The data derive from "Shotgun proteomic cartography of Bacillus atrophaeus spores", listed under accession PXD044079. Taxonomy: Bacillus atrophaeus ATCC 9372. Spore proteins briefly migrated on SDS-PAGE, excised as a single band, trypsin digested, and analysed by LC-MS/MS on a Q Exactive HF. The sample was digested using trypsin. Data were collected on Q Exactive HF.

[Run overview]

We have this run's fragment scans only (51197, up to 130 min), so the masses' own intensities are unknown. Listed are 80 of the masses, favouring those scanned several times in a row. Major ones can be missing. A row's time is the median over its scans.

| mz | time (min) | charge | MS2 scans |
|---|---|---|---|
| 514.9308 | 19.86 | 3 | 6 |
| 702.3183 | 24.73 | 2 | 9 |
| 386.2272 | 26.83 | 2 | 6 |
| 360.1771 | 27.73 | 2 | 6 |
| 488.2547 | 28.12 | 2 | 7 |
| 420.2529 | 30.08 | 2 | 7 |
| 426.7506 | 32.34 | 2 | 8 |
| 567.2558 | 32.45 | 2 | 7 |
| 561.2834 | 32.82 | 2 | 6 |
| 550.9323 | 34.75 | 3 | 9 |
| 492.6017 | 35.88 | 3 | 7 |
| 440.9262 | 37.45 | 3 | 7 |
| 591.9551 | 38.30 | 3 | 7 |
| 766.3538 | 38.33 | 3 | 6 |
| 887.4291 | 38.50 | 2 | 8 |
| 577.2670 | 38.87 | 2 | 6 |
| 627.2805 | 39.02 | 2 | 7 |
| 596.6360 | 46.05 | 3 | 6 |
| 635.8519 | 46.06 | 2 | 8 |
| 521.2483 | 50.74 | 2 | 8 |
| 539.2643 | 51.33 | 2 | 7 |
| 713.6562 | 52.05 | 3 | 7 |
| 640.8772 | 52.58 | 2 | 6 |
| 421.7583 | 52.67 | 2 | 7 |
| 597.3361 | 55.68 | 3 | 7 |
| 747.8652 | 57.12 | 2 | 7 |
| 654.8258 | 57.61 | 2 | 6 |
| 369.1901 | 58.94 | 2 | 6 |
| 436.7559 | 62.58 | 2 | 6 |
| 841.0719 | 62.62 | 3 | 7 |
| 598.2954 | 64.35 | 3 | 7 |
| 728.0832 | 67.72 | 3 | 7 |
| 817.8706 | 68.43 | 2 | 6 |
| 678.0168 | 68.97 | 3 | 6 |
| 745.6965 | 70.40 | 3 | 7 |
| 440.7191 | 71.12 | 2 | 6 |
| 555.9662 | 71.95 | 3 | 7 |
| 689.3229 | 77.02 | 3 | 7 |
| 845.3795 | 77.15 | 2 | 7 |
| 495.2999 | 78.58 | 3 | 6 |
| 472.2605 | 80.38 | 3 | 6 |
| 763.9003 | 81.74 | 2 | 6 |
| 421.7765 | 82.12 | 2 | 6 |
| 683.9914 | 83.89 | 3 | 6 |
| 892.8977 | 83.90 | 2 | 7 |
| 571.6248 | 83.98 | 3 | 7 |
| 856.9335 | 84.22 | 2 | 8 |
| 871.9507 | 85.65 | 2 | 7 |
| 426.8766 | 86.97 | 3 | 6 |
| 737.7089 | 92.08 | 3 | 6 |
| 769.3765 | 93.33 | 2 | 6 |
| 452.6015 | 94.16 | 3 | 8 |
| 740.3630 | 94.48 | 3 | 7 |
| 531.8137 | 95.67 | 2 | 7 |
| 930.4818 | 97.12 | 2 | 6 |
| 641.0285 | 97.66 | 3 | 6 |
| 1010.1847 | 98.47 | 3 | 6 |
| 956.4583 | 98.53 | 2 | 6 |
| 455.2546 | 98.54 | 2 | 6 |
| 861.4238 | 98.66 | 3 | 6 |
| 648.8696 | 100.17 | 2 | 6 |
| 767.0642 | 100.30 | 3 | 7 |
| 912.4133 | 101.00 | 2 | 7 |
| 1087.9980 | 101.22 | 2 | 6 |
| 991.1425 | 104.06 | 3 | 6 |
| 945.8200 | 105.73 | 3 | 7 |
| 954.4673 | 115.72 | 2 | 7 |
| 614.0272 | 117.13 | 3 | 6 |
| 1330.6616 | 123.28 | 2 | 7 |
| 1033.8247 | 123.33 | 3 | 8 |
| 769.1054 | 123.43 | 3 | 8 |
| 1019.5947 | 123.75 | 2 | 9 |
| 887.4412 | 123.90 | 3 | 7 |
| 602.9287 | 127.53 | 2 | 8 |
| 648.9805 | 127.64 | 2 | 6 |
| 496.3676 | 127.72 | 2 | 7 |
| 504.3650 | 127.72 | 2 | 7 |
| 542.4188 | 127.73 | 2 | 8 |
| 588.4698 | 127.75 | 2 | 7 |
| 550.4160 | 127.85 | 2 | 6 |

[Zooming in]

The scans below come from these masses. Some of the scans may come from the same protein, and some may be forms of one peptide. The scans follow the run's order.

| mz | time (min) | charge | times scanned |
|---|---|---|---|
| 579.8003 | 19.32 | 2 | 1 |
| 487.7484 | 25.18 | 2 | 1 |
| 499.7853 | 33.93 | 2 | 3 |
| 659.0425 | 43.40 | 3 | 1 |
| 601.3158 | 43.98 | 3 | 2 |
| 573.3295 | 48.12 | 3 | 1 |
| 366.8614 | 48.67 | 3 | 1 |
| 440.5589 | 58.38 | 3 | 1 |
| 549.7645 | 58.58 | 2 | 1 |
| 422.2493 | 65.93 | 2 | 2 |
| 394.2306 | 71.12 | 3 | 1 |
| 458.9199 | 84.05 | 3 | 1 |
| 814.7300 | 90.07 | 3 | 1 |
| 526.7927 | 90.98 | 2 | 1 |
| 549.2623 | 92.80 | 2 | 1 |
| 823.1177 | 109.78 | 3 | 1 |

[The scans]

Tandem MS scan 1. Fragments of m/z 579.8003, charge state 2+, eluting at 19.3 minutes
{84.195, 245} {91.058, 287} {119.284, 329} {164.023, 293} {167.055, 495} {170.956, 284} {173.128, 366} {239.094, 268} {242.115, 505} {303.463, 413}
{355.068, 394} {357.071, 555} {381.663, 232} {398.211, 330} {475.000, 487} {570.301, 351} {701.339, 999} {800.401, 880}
ID: GTTVVMATHNK - 90%
Protein: Cell division ATP-binding protein FtsE (ftsE, A0ABM5M1H9)
Fragment ions: b3-H2O at 242.115, y3 at 398.211, y5 at 570.301, y6 at 701.339, y7 at 800.401

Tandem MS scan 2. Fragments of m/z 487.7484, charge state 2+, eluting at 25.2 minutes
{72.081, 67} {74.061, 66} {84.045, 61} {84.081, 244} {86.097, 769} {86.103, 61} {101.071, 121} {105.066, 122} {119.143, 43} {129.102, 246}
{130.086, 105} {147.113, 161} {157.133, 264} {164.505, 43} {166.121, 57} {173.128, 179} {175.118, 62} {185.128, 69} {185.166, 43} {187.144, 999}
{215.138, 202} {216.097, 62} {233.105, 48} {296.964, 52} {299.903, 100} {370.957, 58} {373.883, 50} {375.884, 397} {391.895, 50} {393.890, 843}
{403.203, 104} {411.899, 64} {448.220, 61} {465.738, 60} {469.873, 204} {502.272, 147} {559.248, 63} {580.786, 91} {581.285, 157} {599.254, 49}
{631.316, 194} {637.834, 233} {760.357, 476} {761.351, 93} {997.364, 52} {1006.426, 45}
ID: TLEEVNNR - 99%
Protein: Cell division ATP-binding protein FtsE (ftsE, A0ABM5M1H9)
Fragment ions: V immonium at 72.081, a1 at 74.061, E-H2O immonium at 84.045, L/I immonium at 86.097, y1 at 175.118, a2 at 187.144, b2 at 215.138, y3 at 403.203, y4 at 502.272, y5 at 631.316, y6 at 760.357

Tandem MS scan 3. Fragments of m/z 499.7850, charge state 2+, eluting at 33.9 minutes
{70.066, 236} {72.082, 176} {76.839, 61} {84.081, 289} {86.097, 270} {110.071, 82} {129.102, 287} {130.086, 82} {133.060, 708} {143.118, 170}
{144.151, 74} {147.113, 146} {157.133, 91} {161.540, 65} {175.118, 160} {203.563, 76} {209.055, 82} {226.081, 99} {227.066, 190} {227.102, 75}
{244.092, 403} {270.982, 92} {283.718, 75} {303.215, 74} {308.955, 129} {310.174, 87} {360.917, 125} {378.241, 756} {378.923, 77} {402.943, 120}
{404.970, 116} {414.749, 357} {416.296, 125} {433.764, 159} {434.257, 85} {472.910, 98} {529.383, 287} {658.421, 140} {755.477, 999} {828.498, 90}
ID: DQPELIKR - 99%
Protein: Exported N-acetylmuramic acid deacetylase (BATR1942_01595, A0ABN3Z9E0)
Fragment ions: P immonium at 70.066, K-NH3 immonium at 84.081, L/I immonium at 86.097, y1 at 175.118, b2-H2O at 226.081, b2-NH3 at 227.066, internal-PE at 227.102, b2 at 244.092, y2 at 303.215, y6(2+) at 378.241, y3 at 416.296, y4 at 529.383, y5 at 658.421, y6 at 755.477

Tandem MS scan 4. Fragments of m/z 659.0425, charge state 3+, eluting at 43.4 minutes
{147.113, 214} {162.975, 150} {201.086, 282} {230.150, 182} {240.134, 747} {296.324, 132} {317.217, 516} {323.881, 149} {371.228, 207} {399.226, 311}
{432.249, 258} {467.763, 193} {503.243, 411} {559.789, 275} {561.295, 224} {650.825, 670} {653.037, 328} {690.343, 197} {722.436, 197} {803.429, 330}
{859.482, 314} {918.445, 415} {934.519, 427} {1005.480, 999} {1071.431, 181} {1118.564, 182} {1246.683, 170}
ID: EKIETKPSKPDYLVTVK - 90%
Protein: YvrH (BATR1942_18425, A0ABM5M366)
Fragment ions: y1 at 147.113, a2 at 230.150, b2-H2O at 240.134, b3 at 371.228, y8(2+) at 467.763, precursor-H2O(3+) at 653.037, y6 at 722.436, y15(2+) at 859.482, y8 at 934.519, y11 at 1246.683
Apparently also in the isolation window: EAISDLEEREK (2+), giving b2 at 201.086, y4 at 561.295, y7 at 918.445, y8 at 1005.480, y9 at 1118.564

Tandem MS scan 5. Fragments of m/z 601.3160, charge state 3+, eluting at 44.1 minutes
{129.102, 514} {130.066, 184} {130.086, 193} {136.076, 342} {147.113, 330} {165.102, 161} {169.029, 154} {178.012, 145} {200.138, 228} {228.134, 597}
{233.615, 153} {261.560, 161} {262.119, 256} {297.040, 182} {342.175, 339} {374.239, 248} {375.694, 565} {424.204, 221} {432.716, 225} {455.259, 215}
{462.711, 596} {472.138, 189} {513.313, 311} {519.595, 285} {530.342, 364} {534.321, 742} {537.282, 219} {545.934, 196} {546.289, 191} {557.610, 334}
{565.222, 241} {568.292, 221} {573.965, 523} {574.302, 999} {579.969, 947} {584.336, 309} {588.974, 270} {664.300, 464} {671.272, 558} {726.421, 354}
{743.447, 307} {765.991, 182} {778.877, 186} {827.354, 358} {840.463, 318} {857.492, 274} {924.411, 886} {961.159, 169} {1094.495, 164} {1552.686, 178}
ID: unknown

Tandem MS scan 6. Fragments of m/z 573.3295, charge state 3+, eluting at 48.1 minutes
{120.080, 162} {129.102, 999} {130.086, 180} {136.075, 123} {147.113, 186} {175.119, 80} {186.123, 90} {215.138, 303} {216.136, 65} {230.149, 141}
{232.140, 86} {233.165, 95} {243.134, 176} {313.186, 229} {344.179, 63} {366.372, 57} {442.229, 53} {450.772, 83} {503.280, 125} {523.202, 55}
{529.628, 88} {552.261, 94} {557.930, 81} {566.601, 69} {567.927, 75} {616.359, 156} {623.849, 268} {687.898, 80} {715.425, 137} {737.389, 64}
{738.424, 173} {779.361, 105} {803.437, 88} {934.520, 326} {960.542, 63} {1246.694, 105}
Compared with scan 4, this peptide measures about 257.14 Da lighter. Recurring here: scan 4's y1, y8 and y11.
ID: IETKPSKPDYLVTVK - 90%
Protein: YvrH (BATR1942_18425, A0ABM5M366)
Fragment ions: y1-H2O at 129.102, y1-NH3 at 130.086, Y immonium at 136.075, y1 at 147.113, a2 at 215.138, b2 at 243.134, internal-KPS at 313.186, b3 at 344.179, y11(2+) at 623.849, y12(2+) at 687.898, y13(2+) at 738.424, y8 at 934.520, y11 at 1246.694

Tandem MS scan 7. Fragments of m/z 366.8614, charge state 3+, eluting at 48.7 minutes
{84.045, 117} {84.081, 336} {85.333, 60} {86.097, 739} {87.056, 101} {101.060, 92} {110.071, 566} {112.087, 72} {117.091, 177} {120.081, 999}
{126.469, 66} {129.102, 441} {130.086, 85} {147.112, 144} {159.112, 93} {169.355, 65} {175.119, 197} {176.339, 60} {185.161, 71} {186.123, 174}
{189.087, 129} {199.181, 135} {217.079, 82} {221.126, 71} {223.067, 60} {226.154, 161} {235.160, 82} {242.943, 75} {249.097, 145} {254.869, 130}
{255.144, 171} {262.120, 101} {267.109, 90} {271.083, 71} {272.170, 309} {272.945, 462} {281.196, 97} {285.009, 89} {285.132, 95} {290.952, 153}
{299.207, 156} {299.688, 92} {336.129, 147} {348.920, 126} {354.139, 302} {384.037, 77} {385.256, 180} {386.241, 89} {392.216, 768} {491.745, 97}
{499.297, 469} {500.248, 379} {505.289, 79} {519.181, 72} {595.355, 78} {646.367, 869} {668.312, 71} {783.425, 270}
ID: VSEHFNLPR - 99%
Protein: Heptaprenyl diphosphate synthase component I (BATR1942_09250, A0ABM5LY72)
Fragment ions: E-H2O immonium at 84.045, L/I immonium at 86.097, N immonium at 87.056, H immonium at 110.071, R-NH3 immonium at 112.087, F immonium at 120.081, a2 at 159.112, y1 at 175.119, internal-EH-H2O at 249.097, y2-NH3 at 255.144, internal-FN at 262.120, internal-EH at 267.109, y2 at 272.170, internal-HF at 285.132, internal-SEH-H2O at 336.129, internal-SEH at 354.139, y3 at 385.256, y6(2+) at 392.216, y8-NH3(2+) at 491.745, y4 at 499.297, y5 at 646.367, y6 at 783.425

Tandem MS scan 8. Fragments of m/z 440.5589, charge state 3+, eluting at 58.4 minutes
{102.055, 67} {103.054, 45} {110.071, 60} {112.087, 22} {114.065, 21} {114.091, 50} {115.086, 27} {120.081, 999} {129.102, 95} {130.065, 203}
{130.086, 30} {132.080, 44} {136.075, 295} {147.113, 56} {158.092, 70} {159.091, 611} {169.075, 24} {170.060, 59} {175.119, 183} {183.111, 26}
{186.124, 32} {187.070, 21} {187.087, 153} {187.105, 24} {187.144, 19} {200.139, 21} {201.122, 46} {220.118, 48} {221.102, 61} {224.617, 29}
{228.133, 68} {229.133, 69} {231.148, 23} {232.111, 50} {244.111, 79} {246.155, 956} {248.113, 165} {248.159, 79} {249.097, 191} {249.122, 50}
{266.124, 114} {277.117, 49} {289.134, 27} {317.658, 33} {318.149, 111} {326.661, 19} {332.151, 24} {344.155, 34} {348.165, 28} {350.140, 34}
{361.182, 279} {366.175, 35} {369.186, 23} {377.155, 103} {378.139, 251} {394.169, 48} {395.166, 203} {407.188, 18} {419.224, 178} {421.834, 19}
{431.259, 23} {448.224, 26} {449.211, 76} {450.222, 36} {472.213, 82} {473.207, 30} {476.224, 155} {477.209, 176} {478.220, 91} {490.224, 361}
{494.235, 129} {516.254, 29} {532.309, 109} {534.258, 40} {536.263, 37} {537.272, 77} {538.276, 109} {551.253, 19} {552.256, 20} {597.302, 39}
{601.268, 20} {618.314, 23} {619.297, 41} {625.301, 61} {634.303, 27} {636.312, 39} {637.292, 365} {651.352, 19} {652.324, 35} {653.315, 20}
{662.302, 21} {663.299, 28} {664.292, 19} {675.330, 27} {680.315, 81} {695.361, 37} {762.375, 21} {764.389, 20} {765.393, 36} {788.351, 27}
ID: KYDAFYLGNTK - 99%
Protein: Exported N-acetylmuramic acid deacetylase (BATR1942_01595, A0ABN3Z9E0)
Fragment ions: F immonium at 120.081, y1-H2O at 129.102, y1-NH3 at 130.086, Y immonium at 136.075, y1 at 147.113, y2 at 248.159, b3 at 407.188, y4 at 419.224, b4 at 478.220, y5 at 532.309, a5 at 597.302, b5 at 625.301, y6 at 695.361, b6 at 788.351
Apparently also in the isolation window: QHEVWFEDAR (3+), giving y1 at 175.119, y2 at 246.155, b2 at 266.124, y3 at 361.182, b3 at 395.166, y4 at 490.224, b4 at 494.235, y5 at 637.292, b5 at 680.315

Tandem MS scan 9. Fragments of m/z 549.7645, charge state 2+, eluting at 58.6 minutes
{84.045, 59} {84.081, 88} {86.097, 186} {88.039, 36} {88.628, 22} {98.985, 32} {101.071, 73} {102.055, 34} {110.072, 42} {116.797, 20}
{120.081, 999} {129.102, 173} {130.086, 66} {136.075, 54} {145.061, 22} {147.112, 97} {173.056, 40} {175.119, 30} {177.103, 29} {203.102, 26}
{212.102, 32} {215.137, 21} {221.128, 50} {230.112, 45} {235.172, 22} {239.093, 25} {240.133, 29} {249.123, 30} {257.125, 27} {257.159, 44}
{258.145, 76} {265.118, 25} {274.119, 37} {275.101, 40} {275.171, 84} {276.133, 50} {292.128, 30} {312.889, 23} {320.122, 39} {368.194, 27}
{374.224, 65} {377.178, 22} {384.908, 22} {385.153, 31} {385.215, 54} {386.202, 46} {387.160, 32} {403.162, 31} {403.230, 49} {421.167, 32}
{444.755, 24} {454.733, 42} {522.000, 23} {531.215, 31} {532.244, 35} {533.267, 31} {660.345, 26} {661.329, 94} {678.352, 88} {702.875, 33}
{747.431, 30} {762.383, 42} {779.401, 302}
ID: DGFTQFQQK - 99%
Protein: YvrH (BATR1942_18425, A0ABM5M366)
Fragment ions: Q-NH3 immonium at 84.045, K-NH3 immonium at 84.081, a1 at 88.039, Q immonium at 101.071, F immonium at 120.081, y1-H2O at 129.102, y1-NH3 at 130.086, a2 at 145.061, y1 at 147.112, b2 at 173.056, internal-TQ-H2O at 212.102, internal-FT-CO at 221.128, internal-TQ at 230.112, internal-FT at 249.123, internal-QQ at 257.125, y2-H2O at 257.159, y2-NH3 at 258.145, y2 at 275.171, internal-QF at 276.133, a3 at 292.128, b3 at 320.122, internal-FTQ at 377.178, y3-H2O at 385.215, y3-NH3 at 386.202, b4-H2O at 403.162, y3 at 403.230, b4 at 421.167, y7-H2O(2+) at 454.733, b5-H2O at 531.215, y4-NH3 at 533.267, y5-NH3 at 661.329, y5 at 678.352, y6-NH3 at 762.383, y6 at 779.401

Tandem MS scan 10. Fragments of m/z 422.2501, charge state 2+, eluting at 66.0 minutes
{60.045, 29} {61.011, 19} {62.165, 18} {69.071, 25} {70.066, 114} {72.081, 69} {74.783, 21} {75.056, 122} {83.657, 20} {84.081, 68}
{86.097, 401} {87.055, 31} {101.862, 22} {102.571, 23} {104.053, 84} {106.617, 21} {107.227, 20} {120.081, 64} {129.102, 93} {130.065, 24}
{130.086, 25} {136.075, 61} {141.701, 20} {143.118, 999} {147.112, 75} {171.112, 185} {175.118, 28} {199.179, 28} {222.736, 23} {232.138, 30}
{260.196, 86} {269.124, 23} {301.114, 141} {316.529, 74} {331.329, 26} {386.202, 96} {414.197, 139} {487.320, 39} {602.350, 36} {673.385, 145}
ID: GIADNIIK - 99%
Protein: YvrH (BATR1942_18425, A0ABM5M366)
Fragment ions: K-NH3 immonium at 84.081, L/I immonium at 86.097, N immonium at 87.055, y1-H2O at 129.102, y1-NH3 at 130.086, a2 at 143.118, y1 at 147.112, b2 at 171.112, y2 at 260.196, internal-ADN at 301.114, internal-IADN at 414.197, y4 at 487.320, y5 at 602.350, y6 at 673.385

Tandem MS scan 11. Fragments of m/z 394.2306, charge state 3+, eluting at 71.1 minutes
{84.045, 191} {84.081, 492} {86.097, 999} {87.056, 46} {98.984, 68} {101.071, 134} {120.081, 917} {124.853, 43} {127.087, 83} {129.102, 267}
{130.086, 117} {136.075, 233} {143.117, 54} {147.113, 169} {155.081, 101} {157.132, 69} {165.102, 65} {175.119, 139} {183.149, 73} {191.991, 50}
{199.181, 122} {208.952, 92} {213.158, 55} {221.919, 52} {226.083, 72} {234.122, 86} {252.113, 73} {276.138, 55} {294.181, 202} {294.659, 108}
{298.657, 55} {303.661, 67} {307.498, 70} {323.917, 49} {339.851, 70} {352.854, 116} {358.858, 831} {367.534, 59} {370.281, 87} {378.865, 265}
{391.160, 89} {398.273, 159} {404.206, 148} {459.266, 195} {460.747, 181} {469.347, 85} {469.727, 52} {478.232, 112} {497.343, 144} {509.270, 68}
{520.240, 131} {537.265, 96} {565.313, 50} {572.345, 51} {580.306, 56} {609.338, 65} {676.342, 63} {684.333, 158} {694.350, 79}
ID: KIGVVFQDFK - 99%
Protein: Cell division ATP-binding protein FtsE (ftsE, A0ABM5M1H9)
Fragment ions: Q-NH3 immonium at 84.045, K-NH3 immonium at 84.081, L/I immonium at 86.097, Q immonium at 101.071, F immonium at 120.081, y1-H2O at 129.102, y1-NH3 at 130.086, y1 at 147.113, y2 at 294.181, a4 at 370.281, internal-FQD at 391.160, b4 at 398.273, a5 at 469.347, b5 at 497.343, b9-NH3(2+) at 509.270, y4-NH3 at 520.240, y4 at 537.265, y5 at 684.333

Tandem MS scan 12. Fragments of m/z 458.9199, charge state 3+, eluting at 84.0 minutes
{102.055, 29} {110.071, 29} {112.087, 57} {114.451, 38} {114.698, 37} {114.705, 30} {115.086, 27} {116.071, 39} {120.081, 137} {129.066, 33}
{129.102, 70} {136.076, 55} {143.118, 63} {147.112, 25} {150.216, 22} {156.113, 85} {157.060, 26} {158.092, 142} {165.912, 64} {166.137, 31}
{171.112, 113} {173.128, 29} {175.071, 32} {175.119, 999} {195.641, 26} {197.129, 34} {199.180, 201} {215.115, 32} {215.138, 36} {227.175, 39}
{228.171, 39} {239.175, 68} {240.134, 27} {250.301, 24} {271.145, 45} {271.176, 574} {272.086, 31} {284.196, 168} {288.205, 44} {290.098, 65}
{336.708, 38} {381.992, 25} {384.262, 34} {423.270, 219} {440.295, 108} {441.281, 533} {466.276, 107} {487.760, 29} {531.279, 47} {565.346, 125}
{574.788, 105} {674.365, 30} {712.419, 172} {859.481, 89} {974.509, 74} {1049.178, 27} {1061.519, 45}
ID: ILSSDFFVYKR - 99%
Protein: Heptaprenyl diphosphate synthase component I (BATR1942_09250, A0ABM5LY72)
Fragment ions: R-NH3 immonium at 112.087, F immonium at 120.081, Y immonium at 136.076, internal-SS-H2O at 157.060, y1-NH3 at 158.092, internal-SS at 175.071, y1 at 175.119, a2 at 199.180, b2 at 227.175, internal-SSD-H2O at 272.086, internal-SSD at 290.098, y3 at 466.276, y7(2+) at 487.760, y8(2+) at 531.279, y4 at 565.346, y9(2+) at 574.788, y5 at 712.419, y6 at 859.481, y7 at 974.509

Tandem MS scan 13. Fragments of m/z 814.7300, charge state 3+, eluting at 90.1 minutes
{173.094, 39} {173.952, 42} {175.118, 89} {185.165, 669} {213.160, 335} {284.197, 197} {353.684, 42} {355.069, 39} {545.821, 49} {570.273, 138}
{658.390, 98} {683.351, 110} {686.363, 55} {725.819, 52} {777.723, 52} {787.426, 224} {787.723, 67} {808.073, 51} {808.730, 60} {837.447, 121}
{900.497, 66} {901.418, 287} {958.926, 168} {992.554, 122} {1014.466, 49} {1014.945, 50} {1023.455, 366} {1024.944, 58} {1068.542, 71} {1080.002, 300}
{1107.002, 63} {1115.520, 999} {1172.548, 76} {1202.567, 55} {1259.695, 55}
ID: VIAIEDGVIVRDESRGEYGSYD - 60%
Protein: Cell division ATP-binding protein FtsE (ftsE, A0ABM5M1H9), if the peptide is right
Fragment ions: a2 at 185.165, b2 at 213.160, b3 at 284.197, precursor-H2O(3+) at 808.730, y16(2+) at 901.418, y17(2+) at 958.926, y18-H2O(2+) at 1014.466, y18-NH3(2+) at 1014.945, y18(2+) at 1023.455, y19(2+) at 1080.002, y20-NH3(2+) at 1107.002, y20(2+) at 1115.520

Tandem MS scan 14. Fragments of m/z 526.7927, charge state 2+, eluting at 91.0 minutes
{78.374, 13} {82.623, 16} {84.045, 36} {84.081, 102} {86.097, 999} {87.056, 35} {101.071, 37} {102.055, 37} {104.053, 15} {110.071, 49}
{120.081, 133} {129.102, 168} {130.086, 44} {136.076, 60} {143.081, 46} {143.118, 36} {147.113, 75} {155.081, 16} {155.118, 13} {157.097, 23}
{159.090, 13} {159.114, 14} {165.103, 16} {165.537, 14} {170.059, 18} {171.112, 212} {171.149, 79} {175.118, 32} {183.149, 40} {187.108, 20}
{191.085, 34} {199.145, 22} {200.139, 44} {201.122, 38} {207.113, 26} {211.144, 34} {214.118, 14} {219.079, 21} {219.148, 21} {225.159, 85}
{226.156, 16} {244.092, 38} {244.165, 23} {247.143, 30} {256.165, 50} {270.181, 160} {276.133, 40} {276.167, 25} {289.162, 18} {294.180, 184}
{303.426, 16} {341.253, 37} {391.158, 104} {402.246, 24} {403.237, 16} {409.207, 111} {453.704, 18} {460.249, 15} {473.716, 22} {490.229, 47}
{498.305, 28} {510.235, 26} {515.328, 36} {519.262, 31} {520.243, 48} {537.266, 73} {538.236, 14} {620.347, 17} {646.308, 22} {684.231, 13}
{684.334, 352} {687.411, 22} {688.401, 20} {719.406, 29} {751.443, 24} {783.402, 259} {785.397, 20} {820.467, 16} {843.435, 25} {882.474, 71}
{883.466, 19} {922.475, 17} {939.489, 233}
Against scan 11, the neutral mass is about 128.10 Da lighter. The peaks in common include scan 11's y1, y2, y4 and y5. Shifted by that mass: scan 11's b4 to 270.181 (b3 here).
ID: IGVVFQDFK - 99%
Protein: Cell division ATP-binding protein FtsE (ftsE, A0ABM5M1H9)
Fragment ions: Q-NH3 immonium at 84.045, K-NH3 immonium at 84.081, L/I immonium at 86.097, Q immonium at 101.071, F immonium at 120.081, y1-H2O at 129.102, y1-NH3 at 130.086, a2 at 143.118, y1 at 147.113, internal-GV at 157.097, b2 at 171.112, internal-VV-CO at 171.149, internal-VV at 199.145, internal-VF-CO at 219.148, internal-QD at 244.092, internal-VF at 247.143, internal-GVV at 256.165, b3 at 270.181, internal-FQ at 276.133, y2 at 294.180, internal-FQD at 391.158, y3 at 409.207, internal-VFQD at 490.229, b5-H2O at 498.305, y4-NH3 at 520.243, y4 at 537.266, y5 at 684.334, y6 at 783.402, y7 at 882.474, y8 at 939.489

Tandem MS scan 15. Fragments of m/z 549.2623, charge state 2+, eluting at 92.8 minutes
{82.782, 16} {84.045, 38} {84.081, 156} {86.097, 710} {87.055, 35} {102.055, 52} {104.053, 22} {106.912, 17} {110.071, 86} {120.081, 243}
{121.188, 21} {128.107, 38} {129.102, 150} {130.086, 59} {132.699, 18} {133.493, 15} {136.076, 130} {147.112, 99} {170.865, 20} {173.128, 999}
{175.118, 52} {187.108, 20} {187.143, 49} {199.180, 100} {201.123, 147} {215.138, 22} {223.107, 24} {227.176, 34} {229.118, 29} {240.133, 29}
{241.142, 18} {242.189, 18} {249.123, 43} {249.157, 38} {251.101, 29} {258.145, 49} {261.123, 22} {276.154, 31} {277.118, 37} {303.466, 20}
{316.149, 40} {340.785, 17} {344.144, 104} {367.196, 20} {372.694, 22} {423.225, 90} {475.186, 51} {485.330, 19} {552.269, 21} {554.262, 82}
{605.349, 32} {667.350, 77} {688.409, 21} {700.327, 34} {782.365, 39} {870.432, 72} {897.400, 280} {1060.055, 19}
ID: SIDDLMFEK - 99%
Protein: Exported N-acetylmuramic acid deacetylase (BATR1942_01595, A0ABN3Z9E0)
Fragment ions: E-H2O immonium at 84.045, K-NH3 immonium at 84.081, L/I immonium at 86.097, E immonium at 102.055, M immonium at 104.053, F immonium at 120.081, y1-H2O at 129.102, y1-NH3 at 130.086, y1 at 147.112, a2 at 173.128, b2 at 201.123, internal-ID at 229.118, internal-FE-CO at 249.123, y2-H2O at 258.145, y2 at 276.154, internal-FE at 277.118, b3 at 316.149, internal-IDD at 344.144, y3 at 423.225, internal-DDLM at 475.186, y4 at 554.262, y5 at 667.350, y6 at 782.365, y7 at 897.400

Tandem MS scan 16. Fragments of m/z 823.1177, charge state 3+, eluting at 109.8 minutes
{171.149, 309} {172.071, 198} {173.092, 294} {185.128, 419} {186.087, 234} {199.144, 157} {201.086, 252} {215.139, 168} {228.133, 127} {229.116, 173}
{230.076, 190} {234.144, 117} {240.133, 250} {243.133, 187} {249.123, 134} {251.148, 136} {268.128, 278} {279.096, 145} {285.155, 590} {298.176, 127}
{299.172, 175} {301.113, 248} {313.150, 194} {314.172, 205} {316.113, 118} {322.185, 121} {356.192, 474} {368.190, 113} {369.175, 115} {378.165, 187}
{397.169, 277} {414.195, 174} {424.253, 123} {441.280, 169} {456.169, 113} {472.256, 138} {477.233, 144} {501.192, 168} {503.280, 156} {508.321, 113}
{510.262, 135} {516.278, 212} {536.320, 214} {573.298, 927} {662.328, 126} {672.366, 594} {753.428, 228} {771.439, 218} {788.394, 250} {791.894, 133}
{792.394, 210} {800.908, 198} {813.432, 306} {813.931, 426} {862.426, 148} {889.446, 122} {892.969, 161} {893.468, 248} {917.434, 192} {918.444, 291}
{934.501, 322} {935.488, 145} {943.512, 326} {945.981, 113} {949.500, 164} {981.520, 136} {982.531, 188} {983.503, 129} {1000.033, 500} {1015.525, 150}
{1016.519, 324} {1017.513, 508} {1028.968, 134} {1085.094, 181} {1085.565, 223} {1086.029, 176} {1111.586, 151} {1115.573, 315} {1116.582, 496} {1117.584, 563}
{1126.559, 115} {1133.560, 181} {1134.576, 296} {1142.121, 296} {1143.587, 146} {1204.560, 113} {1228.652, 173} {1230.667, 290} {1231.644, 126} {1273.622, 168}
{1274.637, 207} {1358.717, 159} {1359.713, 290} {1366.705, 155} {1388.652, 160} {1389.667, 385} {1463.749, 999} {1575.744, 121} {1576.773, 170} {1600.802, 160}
ID: AINGITIAIHPGEFVYVVGPSGAGK - 99%
Protein: Cell division ATP-binding protein FtsE (ftsE, A0ABM5M1H9)
Fragment ions: b2 at 185.128, internal-GAG at 186.087, internal-ING at 285.155, b3 at 299.172, internal-PSGA at 313.150, internal-AIH at 322.185, b4 at 356.192, y6 at 516.278, y7 at 573.298, y8 at 672.366, y9-H2O at 753.428, y9 at 771.439, y16-H2O(2+) at 791.894, y16-NH3(2+) at 792.394, y16(2+) at 800.908, y18(2+) at 892.969, y18(2+) 13C at 893.468, y10 at 934.501, y19(2+) at 949.500, y20(2+) at 1000.033, y22(2+) at 1085.094, y23(2+) at 1142.121, y14 at 1366.705, y15 at 1463.749, y16 at 1600.802

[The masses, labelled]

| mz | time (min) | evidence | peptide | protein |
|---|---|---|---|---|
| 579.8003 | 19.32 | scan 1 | GTTVVMATHNK | ftsE |
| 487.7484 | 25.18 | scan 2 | TLEEVNNR | ftsE |
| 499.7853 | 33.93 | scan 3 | DQPELIKR | Exported N-acetylmuramic acid deacetylase (A0ABN3Z9E0) |
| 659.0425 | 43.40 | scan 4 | EKIETKPSKPDYLVTVK | YvrH (A0ABM5M366) |
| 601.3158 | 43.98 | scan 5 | unknown | - |
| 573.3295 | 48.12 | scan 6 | IETKPSKPDYLVTVK | YvrH (A0ABM5M366) |
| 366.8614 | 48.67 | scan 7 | VSEHFNLPR | Heptaprenyl diphosphate synthase component I (A0ABM5LY72) |
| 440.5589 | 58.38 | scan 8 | KYDAFYLGNTK | Exported N-acetylmuramic acid deacetylase (A0ABN3Z9E0) |
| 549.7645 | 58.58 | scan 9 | DGFTQFQQK | YvrH (A0ABM5M366) |
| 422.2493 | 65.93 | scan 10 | GIADNIIK | YvrH (A0ABM5M366) |
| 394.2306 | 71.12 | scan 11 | KIGVVFQDFK | ftsE |
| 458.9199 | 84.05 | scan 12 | ILSSDFFVYKR | Heptaprenyl diphosphate synthase component I (A0ABM5LY72) |
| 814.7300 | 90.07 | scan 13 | VIAIEDGVIVRDESRGEYGSYD (uncertain) | ftsE, if the peptide is right |
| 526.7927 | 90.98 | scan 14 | IGVVFQDFK | ftsE |
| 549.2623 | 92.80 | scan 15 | SIDDLMFEK | Exported N-acetylmuramic acid deacetylase (A0ABN3Z9E0) |
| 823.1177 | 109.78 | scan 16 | AINGITIAIHPGEFVYVVGPSGAGK | ftsE |

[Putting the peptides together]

- Scans 1, 2, 11, 14 and 16: 5 peptides of Cell division ATP-binding protein FtsE (ftsE, A0ABM5M1H9). These scans cover residues 17-41, 80-89 and 179-197 of its 228 residues. Scan 13 may belong here too.
- Scans 3, 8 and 15: 3 peptides of Exported N-acetylmuramic acid deacetylase (BATR1942_01595, A0ABN3Z9E0). These scans cover residues 54-64, 106-113 and 248-256 of its 263 residues.
- Scans 4, 6, 9 and 10: 4 peptides of YvrH (BATR1942_18425, A0ABM5M366). These scans cover residues 41-49, 131-138 and 209-225 of its 236 residues.
- Scans 7 and 12: 2 peptides of Heptaprenyl diphosphate synthase component I (BATR1942_09250, A0ABM5LY72). These scans cover residues 159-167 and 170-180 of its 251 residues.